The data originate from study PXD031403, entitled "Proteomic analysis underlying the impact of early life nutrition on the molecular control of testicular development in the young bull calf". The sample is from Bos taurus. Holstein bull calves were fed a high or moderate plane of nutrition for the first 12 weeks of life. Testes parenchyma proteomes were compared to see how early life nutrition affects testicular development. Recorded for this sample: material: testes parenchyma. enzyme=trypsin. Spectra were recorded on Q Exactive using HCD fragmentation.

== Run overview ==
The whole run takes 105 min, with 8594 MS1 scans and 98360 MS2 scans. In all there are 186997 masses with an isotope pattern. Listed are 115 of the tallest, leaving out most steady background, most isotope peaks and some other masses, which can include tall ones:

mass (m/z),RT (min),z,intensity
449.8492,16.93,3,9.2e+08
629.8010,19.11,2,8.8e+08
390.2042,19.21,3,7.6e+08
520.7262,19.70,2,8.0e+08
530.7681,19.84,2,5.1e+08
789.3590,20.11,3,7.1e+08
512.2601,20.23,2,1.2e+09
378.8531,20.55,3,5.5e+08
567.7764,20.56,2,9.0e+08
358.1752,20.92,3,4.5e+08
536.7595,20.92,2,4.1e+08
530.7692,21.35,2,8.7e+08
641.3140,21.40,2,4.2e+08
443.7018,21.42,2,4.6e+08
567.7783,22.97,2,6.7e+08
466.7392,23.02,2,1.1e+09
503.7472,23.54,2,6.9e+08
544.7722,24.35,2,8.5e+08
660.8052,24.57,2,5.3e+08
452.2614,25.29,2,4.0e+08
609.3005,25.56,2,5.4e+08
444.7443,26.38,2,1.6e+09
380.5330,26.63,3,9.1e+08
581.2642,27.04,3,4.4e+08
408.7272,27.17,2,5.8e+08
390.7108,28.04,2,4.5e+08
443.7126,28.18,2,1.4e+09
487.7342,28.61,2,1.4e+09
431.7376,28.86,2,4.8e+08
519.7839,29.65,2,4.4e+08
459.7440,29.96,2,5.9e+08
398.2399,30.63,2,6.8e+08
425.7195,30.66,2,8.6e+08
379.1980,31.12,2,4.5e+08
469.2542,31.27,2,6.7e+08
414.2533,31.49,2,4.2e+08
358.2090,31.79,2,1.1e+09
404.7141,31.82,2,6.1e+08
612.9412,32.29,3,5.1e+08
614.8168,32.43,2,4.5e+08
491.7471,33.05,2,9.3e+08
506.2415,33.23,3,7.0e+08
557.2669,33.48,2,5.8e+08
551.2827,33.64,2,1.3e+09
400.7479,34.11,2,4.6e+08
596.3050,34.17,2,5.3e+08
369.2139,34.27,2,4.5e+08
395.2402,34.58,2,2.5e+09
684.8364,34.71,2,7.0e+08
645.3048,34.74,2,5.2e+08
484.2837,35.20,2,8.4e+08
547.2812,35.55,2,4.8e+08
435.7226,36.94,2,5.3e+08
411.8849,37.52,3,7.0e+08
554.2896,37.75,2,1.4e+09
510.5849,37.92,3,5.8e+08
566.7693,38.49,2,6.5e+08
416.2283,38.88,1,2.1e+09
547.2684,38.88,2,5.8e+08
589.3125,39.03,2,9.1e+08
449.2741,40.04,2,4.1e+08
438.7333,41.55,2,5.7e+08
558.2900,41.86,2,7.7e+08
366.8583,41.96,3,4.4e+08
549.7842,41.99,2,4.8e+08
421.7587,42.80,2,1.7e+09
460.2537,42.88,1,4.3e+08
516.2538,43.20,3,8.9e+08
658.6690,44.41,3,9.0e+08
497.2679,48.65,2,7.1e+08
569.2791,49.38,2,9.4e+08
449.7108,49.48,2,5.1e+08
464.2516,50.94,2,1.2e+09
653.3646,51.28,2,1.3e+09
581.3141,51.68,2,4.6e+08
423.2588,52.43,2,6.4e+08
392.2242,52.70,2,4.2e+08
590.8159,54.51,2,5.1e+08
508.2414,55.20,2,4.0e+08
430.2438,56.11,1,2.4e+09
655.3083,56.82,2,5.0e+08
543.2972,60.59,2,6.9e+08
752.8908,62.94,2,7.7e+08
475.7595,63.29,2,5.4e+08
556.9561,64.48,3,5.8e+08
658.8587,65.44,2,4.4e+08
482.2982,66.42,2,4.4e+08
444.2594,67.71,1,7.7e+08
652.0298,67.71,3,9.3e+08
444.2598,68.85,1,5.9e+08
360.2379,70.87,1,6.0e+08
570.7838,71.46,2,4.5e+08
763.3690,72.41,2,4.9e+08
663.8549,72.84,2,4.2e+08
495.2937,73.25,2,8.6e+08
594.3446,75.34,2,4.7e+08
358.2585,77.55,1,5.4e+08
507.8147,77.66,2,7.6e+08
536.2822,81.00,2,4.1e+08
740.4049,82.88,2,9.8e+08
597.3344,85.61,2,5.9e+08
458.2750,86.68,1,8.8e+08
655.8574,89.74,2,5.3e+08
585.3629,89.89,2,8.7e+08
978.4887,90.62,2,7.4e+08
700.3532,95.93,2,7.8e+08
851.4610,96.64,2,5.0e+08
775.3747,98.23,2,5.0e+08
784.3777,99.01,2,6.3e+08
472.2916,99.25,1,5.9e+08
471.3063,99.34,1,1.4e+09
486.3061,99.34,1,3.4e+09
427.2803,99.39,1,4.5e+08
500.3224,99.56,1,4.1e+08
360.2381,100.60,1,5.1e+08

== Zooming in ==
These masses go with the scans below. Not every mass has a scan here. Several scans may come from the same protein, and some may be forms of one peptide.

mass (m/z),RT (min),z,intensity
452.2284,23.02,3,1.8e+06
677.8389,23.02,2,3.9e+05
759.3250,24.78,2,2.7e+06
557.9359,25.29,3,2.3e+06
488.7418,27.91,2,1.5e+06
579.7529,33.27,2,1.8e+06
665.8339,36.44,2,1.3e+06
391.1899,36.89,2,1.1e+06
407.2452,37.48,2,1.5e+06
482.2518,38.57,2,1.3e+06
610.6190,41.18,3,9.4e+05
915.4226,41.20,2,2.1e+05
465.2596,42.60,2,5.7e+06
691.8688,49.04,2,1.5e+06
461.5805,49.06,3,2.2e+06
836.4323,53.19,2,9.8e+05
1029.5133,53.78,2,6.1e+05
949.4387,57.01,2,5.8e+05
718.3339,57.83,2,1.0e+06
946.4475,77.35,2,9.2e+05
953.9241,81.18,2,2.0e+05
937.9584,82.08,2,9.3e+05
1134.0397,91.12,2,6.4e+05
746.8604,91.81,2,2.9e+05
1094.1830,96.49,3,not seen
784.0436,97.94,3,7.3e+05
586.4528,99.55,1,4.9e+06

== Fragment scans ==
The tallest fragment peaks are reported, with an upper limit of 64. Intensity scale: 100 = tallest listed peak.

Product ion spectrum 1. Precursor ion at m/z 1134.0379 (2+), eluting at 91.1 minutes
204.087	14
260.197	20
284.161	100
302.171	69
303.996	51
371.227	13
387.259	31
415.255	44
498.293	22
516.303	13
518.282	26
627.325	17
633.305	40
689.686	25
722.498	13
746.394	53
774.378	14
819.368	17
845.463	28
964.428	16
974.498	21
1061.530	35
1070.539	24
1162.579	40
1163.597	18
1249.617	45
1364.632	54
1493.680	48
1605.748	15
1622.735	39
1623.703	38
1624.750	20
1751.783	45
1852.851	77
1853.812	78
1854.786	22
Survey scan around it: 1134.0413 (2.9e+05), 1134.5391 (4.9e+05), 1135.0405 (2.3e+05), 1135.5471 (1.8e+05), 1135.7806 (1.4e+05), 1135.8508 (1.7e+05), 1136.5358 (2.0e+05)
Proposed peptides:
  TSLITEEEDSTSEVLDEELK | high, 99%
Protein: Family with sequence similarity 169 member A (FAM169A, A0A3Q1LX85)
Fragment matches: 260.20 = y2; 284.16 = b3-18; 302.17 = b3; 371.23 = y3-18; 387.26 = a4; 415.26 = b4; 498.29 = b5-18; 516.30 = b5; 518.28 = y4; 627.33 = b6-18; 633.31 = y5; 746.39 = y6; 774.38 = b7; 845.46 = y7; 974.50 = y8; 1061.53 = y9; 1162.58 = y10; 1249.62 = y11; 1364.63 = y12; 1493.68 = y13; 1622.74 = y14; 1751.78 = y15; 1852.85 = y16

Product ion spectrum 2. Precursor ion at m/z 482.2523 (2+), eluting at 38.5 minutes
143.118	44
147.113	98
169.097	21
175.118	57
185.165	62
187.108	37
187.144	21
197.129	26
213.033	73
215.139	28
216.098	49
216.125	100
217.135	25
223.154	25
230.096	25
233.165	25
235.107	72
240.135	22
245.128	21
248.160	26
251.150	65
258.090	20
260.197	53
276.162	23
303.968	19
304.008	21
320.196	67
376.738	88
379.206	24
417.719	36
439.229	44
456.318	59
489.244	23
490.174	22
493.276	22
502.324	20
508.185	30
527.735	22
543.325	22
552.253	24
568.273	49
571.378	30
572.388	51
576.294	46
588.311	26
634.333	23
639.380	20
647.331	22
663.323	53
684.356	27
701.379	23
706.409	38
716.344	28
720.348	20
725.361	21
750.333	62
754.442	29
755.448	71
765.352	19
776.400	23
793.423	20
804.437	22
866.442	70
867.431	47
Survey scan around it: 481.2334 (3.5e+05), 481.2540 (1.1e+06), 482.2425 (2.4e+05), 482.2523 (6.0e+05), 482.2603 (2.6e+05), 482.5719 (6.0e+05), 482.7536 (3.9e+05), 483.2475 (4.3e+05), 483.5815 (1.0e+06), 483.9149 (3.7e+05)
Proposed peptides:
  PC[Carbamidomethyl]SYPVIK | fairly high, 95%
Protein: Complement factor H (CFH, Q28085)
Fragment matches: 147.11 = y1; 230.10 = a2; 258.09 = b2; 260.20 = y2; 456.32 = y4; 490.17 = b4-18; 508.19 = b4; 706.41 = y6; 866.44 = y7

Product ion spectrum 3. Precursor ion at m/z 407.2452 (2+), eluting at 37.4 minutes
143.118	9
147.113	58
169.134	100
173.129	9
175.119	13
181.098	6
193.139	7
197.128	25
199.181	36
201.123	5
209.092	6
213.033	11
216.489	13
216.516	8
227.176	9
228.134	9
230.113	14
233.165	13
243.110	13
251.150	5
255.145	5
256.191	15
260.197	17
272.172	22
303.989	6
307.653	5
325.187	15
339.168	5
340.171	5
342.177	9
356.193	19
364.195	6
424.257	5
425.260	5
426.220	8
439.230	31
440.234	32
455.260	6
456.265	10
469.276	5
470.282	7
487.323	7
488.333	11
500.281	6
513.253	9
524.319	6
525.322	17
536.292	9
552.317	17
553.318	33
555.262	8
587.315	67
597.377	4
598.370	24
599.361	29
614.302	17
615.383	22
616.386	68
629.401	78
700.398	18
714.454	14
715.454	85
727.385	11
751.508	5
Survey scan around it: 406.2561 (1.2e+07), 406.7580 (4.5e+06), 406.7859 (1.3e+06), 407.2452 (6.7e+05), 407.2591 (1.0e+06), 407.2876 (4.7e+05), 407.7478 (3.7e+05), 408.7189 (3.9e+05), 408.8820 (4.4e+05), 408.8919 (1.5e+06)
Proposed peptides:
  ILSVEPR | low, 40%
  LLDSLPR | very low, 35%
Protein: tRNA (guanine(26)-N(2))-dimethyltransferase (TRMT1, F6R277), if the peptide is right
Fragment matches for the first candidate: 175.12 = y1; 199.18 = a2; 227.18 = b2; 255.15 = y2-17; 272.17 = y2; 500.28 = y4; 587.32 = y5; 700.40 = y6

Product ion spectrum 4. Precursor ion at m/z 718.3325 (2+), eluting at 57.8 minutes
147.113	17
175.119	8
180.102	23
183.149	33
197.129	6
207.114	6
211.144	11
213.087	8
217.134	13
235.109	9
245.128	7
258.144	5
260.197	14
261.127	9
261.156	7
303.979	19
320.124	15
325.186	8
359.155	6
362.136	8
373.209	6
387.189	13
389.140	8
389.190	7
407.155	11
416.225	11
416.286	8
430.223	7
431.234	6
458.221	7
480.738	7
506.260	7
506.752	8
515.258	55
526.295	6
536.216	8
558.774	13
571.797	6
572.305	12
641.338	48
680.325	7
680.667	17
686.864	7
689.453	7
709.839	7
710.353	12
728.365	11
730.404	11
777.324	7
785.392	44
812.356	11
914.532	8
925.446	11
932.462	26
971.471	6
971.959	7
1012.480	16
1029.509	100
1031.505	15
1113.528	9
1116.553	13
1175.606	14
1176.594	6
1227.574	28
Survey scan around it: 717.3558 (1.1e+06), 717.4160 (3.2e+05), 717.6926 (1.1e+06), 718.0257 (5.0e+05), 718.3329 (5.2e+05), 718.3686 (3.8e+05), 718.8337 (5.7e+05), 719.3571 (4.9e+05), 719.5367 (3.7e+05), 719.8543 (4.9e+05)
Proposed peptides:
  GDFSPFGSPQGPSR | high, 99%
Protein: RAB3 GTPase activating non-catalytic protein subunit 2 (RAB3GAP2, A0AAA9T768)
Fragment matches: 175.12 = y1; 207.11 = internal FS-28; 235.11 = internal FS; 245.13 = y2-17; 320.12 = b3; 389.14 = b4-18; 407.16 = b4; 416.23 = y4; 458.22 = y9-17^2; 506.26 = y10-18^2; 506.75 = y10-17^2; 515.26 = y10^2; 558.77 = y11^2; 641.34 = y6; 710.35 = y7-18; 728.37 = y7; 777.32 = b8-18; 785.39 = y8; 932.46 = y9; 1012.48 = y10-17; 1029.51 = y10; 1116.55 = y11

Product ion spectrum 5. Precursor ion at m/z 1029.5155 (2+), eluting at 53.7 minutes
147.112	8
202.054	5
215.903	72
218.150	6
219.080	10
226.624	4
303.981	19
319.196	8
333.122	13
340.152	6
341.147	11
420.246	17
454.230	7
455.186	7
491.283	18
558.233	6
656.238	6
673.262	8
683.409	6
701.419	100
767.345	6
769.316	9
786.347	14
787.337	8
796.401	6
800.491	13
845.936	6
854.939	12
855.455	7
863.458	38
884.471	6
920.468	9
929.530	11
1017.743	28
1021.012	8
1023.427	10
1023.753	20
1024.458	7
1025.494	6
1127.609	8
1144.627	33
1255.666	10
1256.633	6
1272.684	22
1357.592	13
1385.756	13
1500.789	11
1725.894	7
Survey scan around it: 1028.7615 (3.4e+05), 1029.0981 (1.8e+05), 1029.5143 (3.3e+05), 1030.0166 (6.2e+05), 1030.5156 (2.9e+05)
Proposed peptides:
  AM[Oxidation]NPQDLQNTEVPIATTAK | high, 99%
Protein: RAB3 GTPase activating non-catalytic protein subunit 2 (RAB3GAP2, A0AAA9T768)
Fragment matches: 147.11 = y1; 218.15 = y2; 219.08 = b2; 319.20 = y3; 333.12 = b3; 341.15 = internal PQD; 420.25 = y4; 454.23 = internal PQDL; 455.19 = internal NPQD; 491.28 = y5; 558.23 = b5; 656.24 = b6-17; 673.26 = b6; 683.41 = y7-18; 701.42 = y7; 769.32 = b7-17; 786.35 = b7; 800.49 = y8; 854.94 = y16-17^2; 863.46 = y16^2; 920.47 = y17^2; 929.53 = y9; 1021.01 = parent-17^2; 1127.61 = y11-17; 1144.63 = y11; 1255.67 = y12-17; 1272.68 = y12; 1357.59 = b12; 1385.76 = y13; 1500.79 = y14; 1725.89 = y16

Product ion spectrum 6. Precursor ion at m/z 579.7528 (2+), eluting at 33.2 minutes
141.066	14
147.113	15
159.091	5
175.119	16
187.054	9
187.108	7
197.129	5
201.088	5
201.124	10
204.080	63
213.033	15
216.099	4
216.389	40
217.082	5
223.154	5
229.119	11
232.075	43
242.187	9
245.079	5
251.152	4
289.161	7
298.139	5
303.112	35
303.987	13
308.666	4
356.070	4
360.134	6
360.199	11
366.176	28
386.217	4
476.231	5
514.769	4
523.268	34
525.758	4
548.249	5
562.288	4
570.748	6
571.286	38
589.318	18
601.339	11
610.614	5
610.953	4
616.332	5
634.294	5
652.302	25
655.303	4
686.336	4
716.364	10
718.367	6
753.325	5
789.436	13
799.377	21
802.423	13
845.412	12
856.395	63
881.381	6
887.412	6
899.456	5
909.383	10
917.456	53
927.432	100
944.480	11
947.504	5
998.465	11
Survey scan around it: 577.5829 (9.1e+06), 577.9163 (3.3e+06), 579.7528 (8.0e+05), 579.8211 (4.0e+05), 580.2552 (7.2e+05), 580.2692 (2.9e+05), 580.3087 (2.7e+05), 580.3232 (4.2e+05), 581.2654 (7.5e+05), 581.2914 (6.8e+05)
Proposed peptides:
  C[Carbamidomethyl]AAGFEYGQR | high, 99%
Protein: Complement factor H (CFH, Q28085)
Fragment matches: 175.12 = y1; 204.08 = a2; 232.08 = b2; 303.11 = b3; 360.13 = b4; 360.20 = y3; 570.75 = parent-18^2; 634.29 = y5-18; 652.30 = y5; 799.38 = y6; 856.40 = y7; 927.43 = y8; 998.47 = y9

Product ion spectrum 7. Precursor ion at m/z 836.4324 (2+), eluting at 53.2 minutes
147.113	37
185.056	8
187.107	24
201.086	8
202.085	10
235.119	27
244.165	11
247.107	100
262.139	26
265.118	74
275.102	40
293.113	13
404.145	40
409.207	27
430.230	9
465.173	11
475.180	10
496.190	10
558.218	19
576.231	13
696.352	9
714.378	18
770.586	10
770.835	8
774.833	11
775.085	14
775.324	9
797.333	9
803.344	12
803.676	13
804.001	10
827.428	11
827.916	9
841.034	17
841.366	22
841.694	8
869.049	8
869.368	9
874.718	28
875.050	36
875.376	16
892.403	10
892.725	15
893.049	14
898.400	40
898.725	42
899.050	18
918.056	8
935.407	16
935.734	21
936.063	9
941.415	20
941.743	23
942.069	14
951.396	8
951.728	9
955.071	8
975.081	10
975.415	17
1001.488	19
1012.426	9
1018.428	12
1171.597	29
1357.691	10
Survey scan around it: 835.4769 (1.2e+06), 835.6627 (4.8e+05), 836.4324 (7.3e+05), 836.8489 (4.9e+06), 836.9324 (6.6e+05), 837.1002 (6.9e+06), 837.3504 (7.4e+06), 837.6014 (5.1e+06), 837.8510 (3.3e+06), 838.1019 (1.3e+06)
Proposed peptides:
  QSVSVGLSEAPNGDIAK | fairly high, 90%
Protein: ATP-dependent RNA helicase (DDX18, F1N533)
Fragment matches: 147.11 = y1; 714.38 = y7; 827.43 = parent-18^2; 827.92 = parent-17^2; 1001.49 = y10; 1171.60 = y12; 1357.69 = y14

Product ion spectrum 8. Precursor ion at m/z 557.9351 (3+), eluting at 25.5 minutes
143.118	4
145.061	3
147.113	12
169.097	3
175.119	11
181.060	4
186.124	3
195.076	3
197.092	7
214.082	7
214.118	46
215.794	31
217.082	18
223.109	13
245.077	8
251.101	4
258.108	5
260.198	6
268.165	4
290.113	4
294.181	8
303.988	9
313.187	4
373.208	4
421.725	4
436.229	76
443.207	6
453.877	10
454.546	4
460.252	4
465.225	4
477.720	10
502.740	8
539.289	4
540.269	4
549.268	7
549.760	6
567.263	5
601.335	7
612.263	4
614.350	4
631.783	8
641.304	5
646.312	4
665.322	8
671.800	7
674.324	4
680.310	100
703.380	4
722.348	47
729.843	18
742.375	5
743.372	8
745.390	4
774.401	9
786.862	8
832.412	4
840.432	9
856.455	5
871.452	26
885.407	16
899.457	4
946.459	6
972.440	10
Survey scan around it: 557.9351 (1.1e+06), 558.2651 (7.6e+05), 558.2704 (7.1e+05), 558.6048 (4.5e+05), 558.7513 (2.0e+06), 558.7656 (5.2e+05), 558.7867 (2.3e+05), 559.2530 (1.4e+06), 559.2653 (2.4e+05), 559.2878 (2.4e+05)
Proposed peptides:
  NVVC[Carbamidomethyl]RNGEWSEPPK | fairly high, 90%
Protein: a variant or close relative of Complement factor H (CFH, Q28085)
Fragment matches: 147.11 = y1; 186.12 = a2; 197.09 = b2-17; 214.12 = b2; 313.19 = b3; 453.88 = y11^3; 539.29 = y5-18; 540.27 = y5-17; 671.80 = y11-17^2; 680.31 = y11^2; 729.84 = y12^2; 743.37 = b6
Likely co-fragmented peptide: GSSYGNQEFK (2+), giving 145.06 = b2; 294.18 = y2; 665.32 = y5; 722.35 = y6; 885.41 = y7; 972.44 = y8

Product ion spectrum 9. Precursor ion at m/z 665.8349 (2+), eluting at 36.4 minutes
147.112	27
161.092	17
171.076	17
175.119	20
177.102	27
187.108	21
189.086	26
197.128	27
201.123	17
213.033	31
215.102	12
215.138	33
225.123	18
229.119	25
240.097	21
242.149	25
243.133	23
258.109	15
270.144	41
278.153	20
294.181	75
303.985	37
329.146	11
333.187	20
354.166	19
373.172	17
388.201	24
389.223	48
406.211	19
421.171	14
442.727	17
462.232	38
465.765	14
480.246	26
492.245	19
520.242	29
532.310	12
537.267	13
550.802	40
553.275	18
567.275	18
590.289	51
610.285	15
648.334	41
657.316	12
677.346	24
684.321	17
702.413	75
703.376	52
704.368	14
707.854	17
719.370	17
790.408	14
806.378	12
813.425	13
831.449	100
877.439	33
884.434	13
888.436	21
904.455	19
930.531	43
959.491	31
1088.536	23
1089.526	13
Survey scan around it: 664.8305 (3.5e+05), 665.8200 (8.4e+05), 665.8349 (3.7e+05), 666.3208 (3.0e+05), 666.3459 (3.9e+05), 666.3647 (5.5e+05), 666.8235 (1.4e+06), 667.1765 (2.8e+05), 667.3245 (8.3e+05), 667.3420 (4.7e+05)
Proposed peptides:
  ELEQQLQESAR | high, 99%
Protein: Pleckstrin homology-like domain family B member 1 (PHLDB1, G3N336)
Fragment matches: 175.12 = y1; 215.14 = a2; 225.12 = b2-18; 243.13 = b2; 333.19 = y3; 354.17 = b3-18; 462.23 = y4; 480.25 = y8^2; 590.29 = y5; 610.29 = b5-18; 657.32 = parent-17^2; 703.38 = y6; 813.43 = y7-18; 959.49 = y8; 1088.54 = y9

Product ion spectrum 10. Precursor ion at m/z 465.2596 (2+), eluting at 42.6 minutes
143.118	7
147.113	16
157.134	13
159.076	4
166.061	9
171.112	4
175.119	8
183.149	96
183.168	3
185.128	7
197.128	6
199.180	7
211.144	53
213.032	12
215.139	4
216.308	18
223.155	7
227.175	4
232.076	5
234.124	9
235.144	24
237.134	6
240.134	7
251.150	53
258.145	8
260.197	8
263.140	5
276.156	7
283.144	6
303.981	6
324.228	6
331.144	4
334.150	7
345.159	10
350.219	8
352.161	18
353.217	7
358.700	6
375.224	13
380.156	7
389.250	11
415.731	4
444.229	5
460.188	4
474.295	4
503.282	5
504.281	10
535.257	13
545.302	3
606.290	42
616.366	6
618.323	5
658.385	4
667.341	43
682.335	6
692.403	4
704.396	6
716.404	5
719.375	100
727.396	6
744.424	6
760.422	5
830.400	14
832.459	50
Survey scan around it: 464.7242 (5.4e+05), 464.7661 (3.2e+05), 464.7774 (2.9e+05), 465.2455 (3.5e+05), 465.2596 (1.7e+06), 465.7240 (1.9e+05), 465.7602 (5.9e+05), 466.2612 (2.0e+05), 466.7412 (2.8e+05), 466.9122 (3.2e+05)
Proposed peptides:
  PLIAC[Carbamidomethyl]VEK | high, 99%
Protein: Cullin 4A (CUL4A, A0A3Q1MNL1)
Fragment matches: 147.11 = y1; 157.13 = internal IA-28; 183.15 = a2; 185.13 = internal IA; 199.18 = internal LI-28; 211.14 = b2; 227.18 = internal LI; 232.08 = internal AC[Carbamidomethyl]; 258.15 = y2-18; 276.16 = y2; 324.23 = b3; 331.14 = internal AC[Carbamidomethyl]V; 345.16 = internal IAC[Carbamidomethyl]; 375.22 = y3; 444.23 = internal IAC[Carbamidomethyl]V; 460.19 = internal AC[Carbamidomethyl]VE; 535.26 = y4; 606.29 = y5; 719.38 = y6; 832.46 = y7

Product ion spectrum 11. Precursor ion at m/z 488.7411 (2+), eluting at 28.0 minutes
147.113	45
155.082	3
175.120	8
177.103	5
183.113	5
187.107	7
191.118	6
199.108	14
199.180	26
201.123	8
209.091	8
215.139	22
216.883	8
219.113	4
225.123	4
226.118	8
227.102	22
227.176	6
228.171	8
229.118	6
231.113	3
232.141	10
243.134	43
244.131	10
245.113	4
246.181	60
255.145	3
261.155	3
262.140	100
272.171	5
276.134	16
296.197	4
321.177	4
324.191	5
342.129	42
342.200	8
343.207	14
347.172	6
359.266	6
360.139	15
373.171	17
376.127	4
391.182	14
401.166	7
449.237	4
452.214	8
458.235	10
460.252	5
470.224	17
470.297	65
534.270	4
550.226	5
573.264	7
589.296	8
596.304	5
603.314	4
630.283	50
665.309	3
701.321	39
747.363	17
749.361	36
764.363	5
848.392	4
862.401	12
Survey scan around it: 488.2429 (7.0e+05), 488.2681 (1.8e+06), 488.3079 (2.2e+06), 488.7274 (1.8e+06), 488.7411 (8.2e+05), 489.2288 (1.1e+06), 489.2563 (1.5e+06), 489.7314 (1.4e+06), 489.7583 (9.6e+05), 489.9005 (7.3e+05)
Proposed peptides:
  EPGPFQSSK | fairly high, 90%
Protein: Vacuolar protein-sorting-associated protein 36 (VPS36, A5PK00)
Fragment matches: 147.11 = y1; 199.11 = a2; 209.09 = b2-18; 225.12 = y4^2; 227.10 = b2; 321.18 = y3; 449.24 = y4; 596.30 = y5

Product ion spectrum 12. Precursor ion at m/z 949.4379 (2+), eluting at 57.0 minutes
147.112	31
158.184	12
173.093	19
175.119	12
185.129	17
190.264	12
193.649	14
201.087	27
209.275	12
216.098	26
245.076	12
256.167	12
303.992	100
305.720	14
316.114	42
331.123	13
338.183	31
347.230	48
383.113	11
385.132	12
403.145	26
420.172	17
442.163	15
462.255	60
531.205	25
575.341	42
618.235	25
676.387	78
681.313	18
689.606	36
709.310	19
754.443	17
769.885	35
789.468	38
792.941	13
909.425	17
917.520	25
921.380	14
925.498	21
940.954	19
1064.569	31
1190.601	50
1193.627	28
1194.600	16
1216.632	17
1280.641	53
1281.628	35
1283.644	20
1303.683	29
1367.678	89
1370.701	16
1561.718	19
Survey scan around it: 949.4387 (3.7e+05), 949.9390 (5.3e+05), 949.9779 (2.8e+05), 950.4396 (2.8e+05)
Proposed peptides:
  AEDSQSSEM[Oxidation]QLTIDSLK | high, 99%
Protein: Family with sequence similarity 169 member A (FAM169A, A0A3Q1LX85)
Fragment matches: 147.11 = y1; 173.09 = a2; 201.09 = b2; 216.10 = internal SQ; 245.08 = internal ED; 316.11 = b3; 331.12 = internal DSQ; 347.23 = y3; 385.13 = b4-18; 403.15 = b4; 462.26 = y4; 531.21 = b5; 575.34 = y5; 618.24 = b6; 676.39 = y6; 789.47 = y7; 917.52 = y8; 1064.57 = y9; 1193.63 = y10; 1280.64 = y11; 1367.68 = y12

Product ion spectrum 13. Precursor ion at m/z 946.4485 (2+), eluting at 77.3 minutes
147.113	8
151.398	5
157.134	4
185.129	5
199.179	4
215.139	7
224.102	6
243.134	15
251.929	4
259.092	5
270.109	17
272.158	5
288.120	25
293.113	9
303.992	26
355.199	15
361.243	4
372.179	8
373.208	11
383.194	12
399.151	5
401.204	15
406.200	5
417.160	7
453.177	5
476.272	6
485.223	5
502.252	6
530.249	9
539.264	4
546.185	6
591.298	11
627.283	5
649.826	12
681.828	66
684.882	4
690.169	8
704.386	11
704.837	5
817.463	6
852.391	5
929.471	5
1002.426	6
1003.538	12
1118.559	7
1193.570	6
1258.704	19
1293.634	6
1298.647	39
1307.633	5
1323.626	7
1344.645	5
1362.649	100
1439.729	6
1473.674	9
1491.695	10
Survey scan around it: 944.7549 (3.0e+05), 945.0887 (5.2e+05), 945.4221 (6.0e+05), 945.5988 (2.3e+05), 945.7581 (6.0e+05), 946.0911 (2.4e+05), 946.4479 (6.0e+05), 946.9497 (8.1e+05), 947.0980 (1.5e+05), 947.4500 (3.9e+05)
Proposed peptides:
  ESALEPM[Oxidation]N[Deamidated]GEIIDDTLK | medium, 80%
  ESALEP[Oxidation]MN[Deamidated]GEIIDDTLK | very low, 15%
Protein: Family with sequence similarity 169 member A (FAM169A, A0A3Q1LX85)
Fragment matches for the first candidate: 147.11 = y1; 157.13 = internal AL-28; 185.13 = internal AL; 215.14 = internal TL; 243.13 = internal LE; 270.11 = b3-18; 288.12 = b3; 361.24 = y3; 373.21 = a4; 383.19 = b4-18; 401.20 = b4; 476.27 = y4; 502.25 = a5; 530.25 = b5; 546.19 = internal PM[Oxidation]N[Deamidated]GE; 591.30 = y5; 649.83 = y12-64^2; 681.83 = y12^2; 704.39 = y6; 817.46 = y7; 1003.54 = y9; 1118.56 = y10; 1298.65 = y12-64; 1344.65 = y12-18; 1362.65 = y12; 1473.67 = y13-18; 1491.70 = y13

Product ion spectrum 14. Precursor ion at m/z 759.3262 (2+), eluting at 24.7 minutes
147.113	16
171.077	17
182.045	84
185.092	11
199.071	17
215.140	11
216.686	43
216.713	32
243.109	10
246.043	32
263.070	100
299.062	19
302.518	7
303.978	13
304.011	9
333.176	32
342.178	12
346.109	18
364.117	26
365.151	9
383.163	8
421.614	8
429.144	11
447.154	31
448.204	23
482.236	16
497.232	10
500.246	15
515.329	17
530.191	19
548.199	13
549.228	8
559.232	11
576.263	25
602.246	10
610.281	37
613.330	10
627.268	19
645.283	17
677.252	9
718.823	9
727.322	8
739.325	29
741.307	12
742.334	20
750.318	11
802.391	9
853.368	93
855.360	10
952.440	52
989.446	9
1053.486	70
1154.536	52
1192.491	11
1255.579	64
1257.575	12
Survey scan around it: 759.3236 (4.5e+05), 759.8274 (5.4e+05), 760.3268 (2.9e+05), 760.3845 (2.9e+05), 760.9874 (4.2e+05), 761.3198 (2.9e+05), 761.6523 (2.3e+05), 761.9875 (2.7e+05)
Proposed peptides:
  DM[Oxidation]TTTVNYQDGEK | high, 99%
Protein: Complement factor H (CFH, Q28085)
Fragment matches: 147.11 = y1; 199.07 = b2-64; 263.07 = b2; 333.18 = y3; 346.11 = b3-18; 364.12 = b3; 447.15 = b4-18; 448.20 = y4; 548.20 = b5-18; 559.23 = y5-17; 576.26 = y5; 727.32 = parent-64^2; 739.33 = y6; 750.32 = parent-18^2; 853.37 = y7; 952.44 = y8; 1053.49 = y9; 1154.54 = y10; 1255.58 = y11

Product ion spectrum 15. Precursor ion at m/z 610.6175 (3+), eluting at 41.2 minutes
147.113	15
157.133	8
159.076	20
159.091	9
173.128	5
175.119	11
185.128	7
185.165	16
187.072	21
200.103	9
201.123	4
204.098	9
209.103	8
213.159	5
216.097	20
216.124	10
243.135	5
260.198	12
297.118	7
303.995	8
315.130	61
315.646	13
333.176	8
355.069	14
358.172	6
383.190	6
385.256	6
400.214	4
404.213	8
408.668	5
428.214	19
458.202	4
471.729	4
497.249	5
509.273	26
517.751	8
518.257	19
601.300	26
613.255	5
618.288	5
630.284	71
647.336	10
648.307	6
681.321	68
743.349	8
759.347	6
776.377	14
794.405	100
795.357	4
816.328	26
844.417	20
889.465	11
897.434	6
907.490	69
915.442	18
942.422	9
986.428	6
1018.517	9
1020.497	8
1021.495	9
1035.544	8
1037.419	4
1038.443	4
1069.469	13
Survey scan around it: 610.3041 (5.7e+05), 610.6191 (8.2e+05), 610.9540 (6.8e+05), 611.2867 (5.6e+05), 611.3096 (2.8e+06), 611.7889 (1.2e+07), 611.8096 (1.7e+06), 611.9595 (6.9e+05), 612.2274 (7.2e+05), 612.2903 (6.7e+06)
Proposed peptides:
  AHFGSSDNVATIPNEDR | fairly high, 90%
Protein: Family with sequence similarity 169 member A (FAM169A, A0A3Q1LX85)
Fragment matches: 175.12 = y1; 209.10 = b2; 315.65 = y5^2; 408.67 = b8^2; 458.20 = b9^2; 613.26 = y5-17; 630.28 = y5; 816.33 = b8; 844.42 = y7; 897.43 = y8-18; 986.43 = b10; 1069.47 = b11-18
Likely co-fragmented peptide: QAMLENASDIK (2+), giving 147.11 = y1; 200.10 = b2; 260.20 = y2; 647.34 = y6; 776.38 = y7; 889.47 = y8; 1020.50 = y9

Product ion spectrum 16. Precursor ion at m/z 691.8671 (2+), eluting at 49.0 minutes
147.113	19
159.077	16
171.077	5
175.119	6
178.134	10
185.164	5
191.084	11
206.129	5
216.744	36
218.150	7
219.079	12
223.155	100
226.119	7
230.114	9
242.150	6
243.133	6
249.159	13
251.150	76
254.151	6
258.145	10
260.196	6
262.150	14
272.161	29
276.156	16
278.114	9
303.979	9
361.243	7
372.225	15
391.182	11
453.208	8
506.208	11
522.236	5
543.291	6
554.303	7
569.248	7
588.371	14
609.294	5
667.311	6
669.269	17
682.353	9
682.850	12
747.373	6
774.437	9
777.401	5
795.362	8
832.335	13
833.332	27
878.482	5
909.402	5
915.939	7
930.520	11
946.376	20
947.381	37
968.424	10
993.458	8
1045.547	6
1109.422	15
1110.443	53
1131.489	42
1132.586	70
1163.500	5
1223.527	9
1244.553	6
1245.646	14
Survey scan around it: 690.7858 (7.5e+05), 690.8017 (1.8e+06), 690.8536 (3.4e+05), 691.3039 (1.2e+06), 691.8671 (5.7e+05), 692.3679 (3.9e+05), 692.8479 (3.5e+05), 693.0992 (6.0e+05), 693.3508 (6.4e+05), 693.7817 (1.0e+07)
Proposed peptides:
  HISDGVADGGLTLK | high, 99%
Protein: Mitochondrial Rho GTPase 1 (RHOT1, Q2HJF8)
Fragment matches: 147.11 = y1; 223.16 = a2; 251.15 = b2; 260.20 = y2; 361.24 = y3; 453.21 = b4; 588.37 = y6; 609.29 = b6; 682.85 = parent-18^2; 774.44 = y8; 795.36 = b8; 909.40 = b10; 930.52 = y10; 1045.55 = y11; 1132.59 = y12; 1245.65 = y13
Likely co-fragmented peptide: TGLYNYYDDEK (2+), giving 159.08 = b2; 272.16 = b3; 276.16 = y2; 391.18 = y3; 506.21 = y4; 669.27 = y5; 832.34 = y6; 946.38 = y7

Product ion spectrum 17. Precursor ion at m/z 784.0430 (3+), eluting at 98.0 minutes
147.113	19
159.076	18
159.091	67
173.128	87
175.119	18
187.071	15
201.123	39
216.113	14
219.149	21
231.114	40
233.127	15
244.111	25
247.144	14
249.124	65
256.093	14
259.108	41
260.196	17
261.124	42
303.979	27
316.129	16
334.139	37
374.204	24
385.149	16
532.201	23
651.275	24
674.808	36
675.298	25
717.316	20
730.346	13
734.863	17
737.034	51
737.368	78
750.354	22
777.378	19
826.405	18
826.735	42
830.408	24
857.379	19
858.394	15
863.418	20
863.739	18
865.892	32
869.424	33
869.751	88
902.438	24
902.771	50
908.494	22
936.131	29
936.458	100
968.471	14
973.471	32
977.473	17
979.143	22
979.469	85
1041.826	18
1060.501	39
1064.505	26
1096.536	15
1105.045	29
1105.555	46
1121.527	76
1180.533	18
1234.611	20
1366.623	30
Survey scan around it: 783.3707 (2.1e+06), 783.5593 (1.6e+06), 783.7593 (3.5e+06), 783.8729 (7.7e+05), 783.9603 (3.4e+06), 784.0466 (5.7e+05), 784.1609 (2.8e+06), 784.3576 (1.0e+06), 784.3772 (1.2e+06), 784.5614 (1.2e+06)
Proposed peptides:
  VFPYIPWGPDVNNTVC[Carbamidomethyl]TNEK | fairly high, 90%
Protein: Mitochondrial Rho GTPase 1 (RHOT1, Q2HJF8)
Fragment matches: 147.11 = y1; 159.09 = immonium W; 219.15 = a2; 247.14 = b2; 651.28 = y5; 857.38 = y15-17^2; 865.89 = y15^2
Likely co-fragmented peptide: DAFLGSFLYEYSR (2+), giving 175.12 = y1; 187.07 = b2; 334.14 = b3; 717.32 = y5; 830.41 = y6; 977.47 = y7; 1064.51 = y8; 1121.53 = y9; 1234.61 = y10

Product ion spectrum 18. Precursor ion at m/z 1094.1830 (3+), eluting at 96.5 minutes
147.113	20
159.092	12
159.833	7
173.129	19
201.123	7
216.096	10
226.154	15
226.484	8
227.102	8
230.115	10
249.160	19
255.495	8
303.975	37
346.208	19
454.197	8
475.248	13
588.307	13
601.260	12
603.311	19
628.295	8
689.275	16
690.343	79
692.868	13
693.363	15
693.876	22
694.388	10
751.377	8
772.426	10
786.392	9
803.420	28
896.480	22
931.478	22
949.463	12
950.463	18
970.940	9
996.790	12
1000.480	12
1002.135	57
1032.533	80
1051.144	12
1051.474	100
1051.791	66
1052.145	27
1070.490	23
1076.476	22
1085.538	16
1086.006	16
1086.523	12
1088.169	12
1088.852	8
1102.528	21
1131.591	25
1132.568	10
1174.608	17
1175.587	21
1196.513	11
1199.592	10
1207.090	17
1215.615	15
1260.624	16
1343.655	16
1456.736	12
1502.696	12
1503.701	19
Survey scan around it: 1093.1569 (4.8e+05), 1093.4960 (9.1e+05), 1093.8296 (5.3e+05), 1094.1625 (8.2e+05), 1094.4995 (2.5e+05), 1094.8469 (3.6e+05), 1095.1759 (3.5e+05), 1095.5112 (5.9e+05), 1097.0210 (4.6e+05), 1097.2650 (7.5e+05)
Proposed peptides: no reliable match

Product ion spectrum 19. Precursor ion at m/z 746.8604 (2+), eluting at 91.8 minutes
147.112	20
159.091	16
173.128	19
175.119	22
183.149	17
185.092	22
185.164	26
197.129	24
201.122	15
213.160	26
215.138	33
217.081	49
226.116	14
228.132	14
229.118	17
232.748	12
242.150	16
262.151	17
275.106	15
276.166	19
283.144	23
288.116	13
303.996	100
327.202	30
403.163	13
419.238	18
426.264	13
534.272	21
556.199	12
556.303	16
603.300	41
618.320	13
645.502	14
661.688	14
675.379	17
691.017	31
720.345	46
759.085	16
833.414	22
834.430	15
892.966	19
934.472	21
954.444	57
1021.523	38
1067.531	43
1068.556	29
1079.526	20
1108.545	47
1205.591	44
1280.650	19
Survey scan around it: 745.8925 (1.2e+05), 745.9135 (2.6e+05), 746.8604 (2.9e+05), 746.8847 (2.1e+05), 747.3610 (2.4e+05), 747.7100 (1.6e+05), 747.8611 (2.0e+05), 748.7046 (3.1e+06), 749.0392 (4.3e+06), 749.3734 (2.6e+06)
Proposed peptides:
  TDAPSSTLWDIMR | high, 99%
Protein: tRNA (guanine(26)-N(2))-dimethyltransferase (TRMT1, F6R277)
Fragment matches: 159.09 = immonium W; 175.12 = y1; 217.08 = b2; 288.12 = b3; 419.24 = y3; 534.27 = y4; 603.30 = y10^2; 720.35 = y5; 934.47 = y7; 1021.52 = y8; 1108.55 = y9; 1205.59 = y10

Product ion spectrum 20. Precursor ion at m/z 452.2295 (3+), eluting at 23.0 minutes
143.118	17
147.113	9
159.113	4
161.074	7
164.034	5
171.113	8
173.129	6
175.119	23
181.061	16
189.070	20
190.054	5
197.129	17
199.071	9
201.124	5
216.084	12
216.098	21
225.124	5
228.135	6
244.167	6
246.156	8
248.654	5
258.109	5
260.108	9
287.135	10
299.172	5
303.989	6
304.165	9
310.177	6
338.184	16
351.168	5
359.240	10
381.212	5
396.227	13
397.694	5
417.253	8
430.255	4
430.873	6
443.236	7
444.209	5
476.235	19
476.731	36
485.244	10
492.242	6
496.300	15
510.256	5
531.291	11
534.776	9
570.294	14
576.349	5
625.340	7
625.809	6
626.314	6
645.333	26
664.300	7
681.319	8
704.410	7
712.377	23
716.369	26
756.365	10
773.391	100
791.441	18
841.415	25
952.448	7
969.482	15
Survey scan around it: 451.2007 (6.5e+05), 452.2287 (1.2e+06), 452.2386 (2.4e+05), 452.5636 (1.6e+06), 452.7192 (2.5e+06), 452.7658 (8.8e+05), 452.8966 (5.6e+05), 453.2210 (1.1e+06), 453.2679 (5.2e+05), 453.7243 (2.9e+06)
Proposed peptides:
  SQAVQESEHLAR | high, 99%
Protein: Pleckstrin homology-like domain family B member 1 (PHLDB1, G3N336)
Fragment matches: 175.12 = y1; 199.07 = b2-17; 216.10 = b2; 246.16 = y2; 248.65 = y4^2; 287.14 = b3; 299.17 = internal QAV; 304.17 = y5-18^2; 359.24 = y3; 444.21 = internal VQES; 476.24 = y8-18^2; 476.73 = y8-17^2; 485.24 = y8^2; 496.30 = y4; 534.78 = y9^2; 570.29 = y10^2; 625.34 = y5; 625.81 = y11-17^2; 626.31 = y11-17^2+i; 712.38 = y6; 841.42 = y7; 952.45 = y8-17; 969.48 = y8

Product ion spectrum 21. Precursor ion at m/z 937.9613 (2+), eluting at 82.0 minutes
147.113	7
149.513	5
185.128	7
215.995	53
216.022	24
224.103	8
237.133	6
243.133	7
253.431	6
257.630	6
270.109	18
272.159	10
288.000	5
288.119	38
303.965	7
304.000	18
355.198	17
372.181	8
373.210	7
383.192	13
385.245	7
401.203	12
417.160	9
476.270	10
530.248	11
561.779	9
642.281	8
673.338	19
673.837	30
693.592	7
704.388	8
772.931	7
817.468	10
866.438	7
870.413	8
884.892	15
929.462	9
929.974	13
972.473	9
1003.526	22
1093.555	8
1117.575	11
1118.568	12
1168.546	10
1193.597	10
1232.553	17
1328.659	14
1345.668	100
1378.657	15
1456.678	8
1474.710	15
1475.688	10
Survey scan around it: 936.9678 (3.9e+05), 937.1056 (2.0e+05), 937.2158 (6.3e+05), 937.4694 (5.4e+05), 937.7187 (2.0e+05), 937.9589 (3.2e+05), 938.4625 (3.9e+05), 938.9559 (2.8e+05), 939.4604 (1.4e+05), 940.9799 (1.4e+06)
Proposed peptides:
  ESALEPMNGEIIDDTLK | high, 99%
Protein: Family with sequence similarity 169 member A (FAM169A, A0A3Q1LX85)
Fragment matches: 147.11 = y1; 185.13 = internal AL; 243.13 = internal LE; 270.11 = b3-18; 272.16 = internal SAL; 288.12 = b3; 373.21 = a4; 383.19 = b4-18; 401.20 = b4; 476.27 = y4; 530.25 = b5; 673.34 = y12^2; 673.84 = y12^2+i; 704.39 = y6; 817.47 = y7; 1003.53 = y9; 1117.58 = y10; 1345.67 = y12; 1474.71 = y13

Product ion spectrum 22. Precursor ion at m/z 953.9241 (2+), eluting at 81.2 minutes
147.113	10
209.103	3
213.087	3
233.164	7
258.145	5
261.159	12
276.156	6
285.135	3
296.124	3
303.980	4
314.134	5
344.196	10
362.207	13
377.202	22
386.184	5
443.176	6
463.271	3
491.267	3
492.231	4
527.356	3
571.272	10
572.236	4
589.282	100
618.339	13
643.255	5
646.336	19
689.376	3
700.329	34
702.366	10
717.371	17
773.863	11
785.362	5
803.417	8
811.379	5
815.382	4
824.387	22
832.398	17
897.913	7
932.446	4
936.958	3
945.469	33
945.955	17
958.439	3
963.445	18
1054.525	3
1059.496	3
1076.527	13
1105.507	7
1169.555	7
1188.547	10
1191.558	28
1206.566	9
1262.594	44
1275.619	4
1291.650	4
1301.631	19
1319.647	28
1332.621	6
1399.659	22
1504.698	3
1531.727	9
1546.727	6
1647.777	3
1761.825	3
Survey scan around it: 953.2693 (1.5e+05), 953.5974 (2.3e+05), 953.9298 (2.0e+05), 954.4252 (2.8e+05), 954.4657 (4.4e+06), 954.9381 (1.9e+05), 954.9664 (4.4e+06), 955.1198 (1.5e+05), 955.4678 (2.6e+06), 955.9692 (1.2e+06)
Proposed peptides:
  GQGC[Carbamidomethyl]TAYDVAVNSDFFR | fairly high, 90%
Protein: PIH1 domain-containing protein 1 (PIH1D1, Q0VCI6)
Fragment matches: 785.36 = y6; 1054.53 = y9; 1169.56 = y10; 1332.62 = y11; 1504.70 = y13
Likely co-fragmented peptide: LFTFHADIC[Carbamidomethyl]TLPDTEK (2+), giving 147.11 = y1; 261.16 = b2; 276.16 = y2; 362.21 = b3; 377.20 = y3; 492.23 = y4; 589.28 = y5; 646.34 = b5; 702.37 = y6; 717.37 = b6; 803.42 = y7; 832.40 = b7; 963.45 = y8; 1076.53 = y9; 1105.51 = b9; 1191.56 = y10; 1262.59 = y11; 1319.65 = b11; 1531.73 = b13

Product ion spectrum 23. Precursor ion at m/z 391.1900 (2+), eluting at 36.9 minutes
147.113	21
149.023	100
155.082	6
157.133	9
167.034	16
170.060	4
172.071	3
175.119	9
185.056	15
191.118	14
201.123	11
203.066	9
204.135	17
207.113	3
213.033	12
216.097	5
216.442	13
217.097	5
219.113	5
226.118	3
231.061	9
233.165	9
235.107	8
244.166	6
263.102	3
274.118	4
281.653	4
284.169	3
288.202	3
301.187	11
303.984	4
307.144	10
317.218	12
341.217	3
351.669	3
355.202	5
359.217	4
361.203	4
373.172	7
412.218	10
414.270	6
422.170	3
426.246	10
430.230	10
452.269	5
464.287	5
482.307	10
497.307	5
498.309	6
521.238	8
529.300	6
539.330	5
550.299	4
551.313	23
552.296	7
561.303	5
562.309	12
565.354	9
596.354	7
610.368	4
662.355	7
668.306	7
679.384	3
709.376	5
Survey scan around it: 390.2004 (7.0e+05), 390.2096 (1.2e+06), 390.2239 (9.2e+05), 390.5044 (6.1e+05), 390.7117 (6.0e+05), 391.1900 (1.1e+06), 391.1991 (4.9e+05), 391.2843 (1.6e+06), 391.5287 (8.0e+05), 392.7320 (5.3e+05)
Proposed peptides:
  DDSFLGK | high, 98%
Protein: Parvin alpha (PARVA, A0AAA9SJN2)
Fragment matches: 147.11 = y1; 203.07 = a2; 204.14 = y2; 231.06 = b2; 317.22 = y3; 464.29 = y4; 551.31 = y5

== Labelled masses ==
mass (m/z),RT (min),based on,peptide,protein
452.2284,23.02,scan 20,SQAVQESEHLAR,PHLDB1
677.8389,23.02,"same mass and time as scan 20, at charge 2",SQAVQESEHLAR,PHLDB1
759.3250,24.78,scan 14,DM[Oxidation]TTTVNYQDGEK,CFH
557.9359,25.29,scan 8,NVVC[Carbamidomethyl]RNGEWSEPPK,a variant or close relative of CFH
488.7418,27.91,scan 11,EPGPFQSSK,VPS36
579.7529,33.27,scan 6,C[Carbamidomethyl]AAGFEYGQR,CFH
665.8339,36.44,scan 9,ELEQQLQESAR,PHLDB1
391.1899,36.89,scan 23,DDSFLGK,PARVA
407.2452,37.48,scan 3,ILSVEPR (only a guess),"TRMT1, if the peptide is right"
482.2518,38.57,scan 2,PC[Carbamidomethyl]SYPVIK,CFH
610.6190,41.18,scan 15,AHFGSSDNVATIPNEDR,FAM169A
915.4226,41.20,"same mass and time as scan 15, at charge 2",AHFGSSDNVATIPNEDR,FAM169A
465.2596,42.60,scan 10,PLIAC[Carbamidomethyl]VEK,CUL4A
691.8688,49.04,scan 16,HISDGVADGGLTLK,RHOT1
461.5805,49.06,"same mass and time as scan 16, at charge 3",HISDGVADGGLTLK,RHOT1
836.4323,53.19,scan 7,QSVSVGLSEAPNGDIAK,DDX18
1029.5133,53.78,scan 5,AM[Oxidation]NPQDLQNTEVPIATTAK,RAB3GAP2
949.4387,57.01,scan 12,AEDSQSSEM[Oxidation]QLTIDSLK,FAM169A
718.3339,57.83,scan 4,GDFSPFGSPQGPSR,RAB3GAP2
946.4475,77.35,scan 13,ESALEPM[Oxidation]N[Deamidated]GEIIDDTLK (site uncertain),FAM169A
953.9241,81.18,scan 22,GQGC[Carbamidomethyl]TAYDVAVNSDFFR,PIH1D1
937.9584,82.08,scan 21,ESALEPMNGEIIDDTLK,FAM169A
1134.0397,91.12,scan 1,TSLITEEEDSTSEVLDEELK,FAM169A
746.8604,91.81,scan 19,TDAPSSTLWDIMR,TRMT1
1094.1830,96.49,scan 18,unassigned,-
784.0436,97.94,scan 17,VFPYIPWGPDVNNTVC[Carbamidomethyl]TNEK,RHOT1
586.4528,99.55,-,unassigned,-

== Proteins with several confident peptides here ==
- Scans 1, 12, 13, 15 and 21: 4 peptides of Family with sequence similarity 169 member A (FAM169A, A0A3Q1LX85). These scans cover residues 308-324, 436-472 and 537-553 of its 685 residues.
- Scans 2, 6, 8 and 14: 4 peptides of Complement factor H (CFH, Q28085) or of its close relatives.
- Scans 4 and 5: 2 peptides of RAB3 GTPase activating non-catalytic protein subunit 2 (RAB3GAP2, A0AAA9T768). These scans cover residues 450-463 and 1344-1362 of its 1396 residues.
- Scans 9 and 20: 2 peptides of Pleckstrin homology-like domain family B member 1 (PHLDB1, G3N336). These scans cover residues 739-749 and 906-917 of its 1412 residues.
- Scans 16 and 17: 2 peptides of Mitochondrial Rho GTPase 1 (RHOT1, Q2HJF8). These scans cover residues 249-262 and 348-367 of its 631 residues.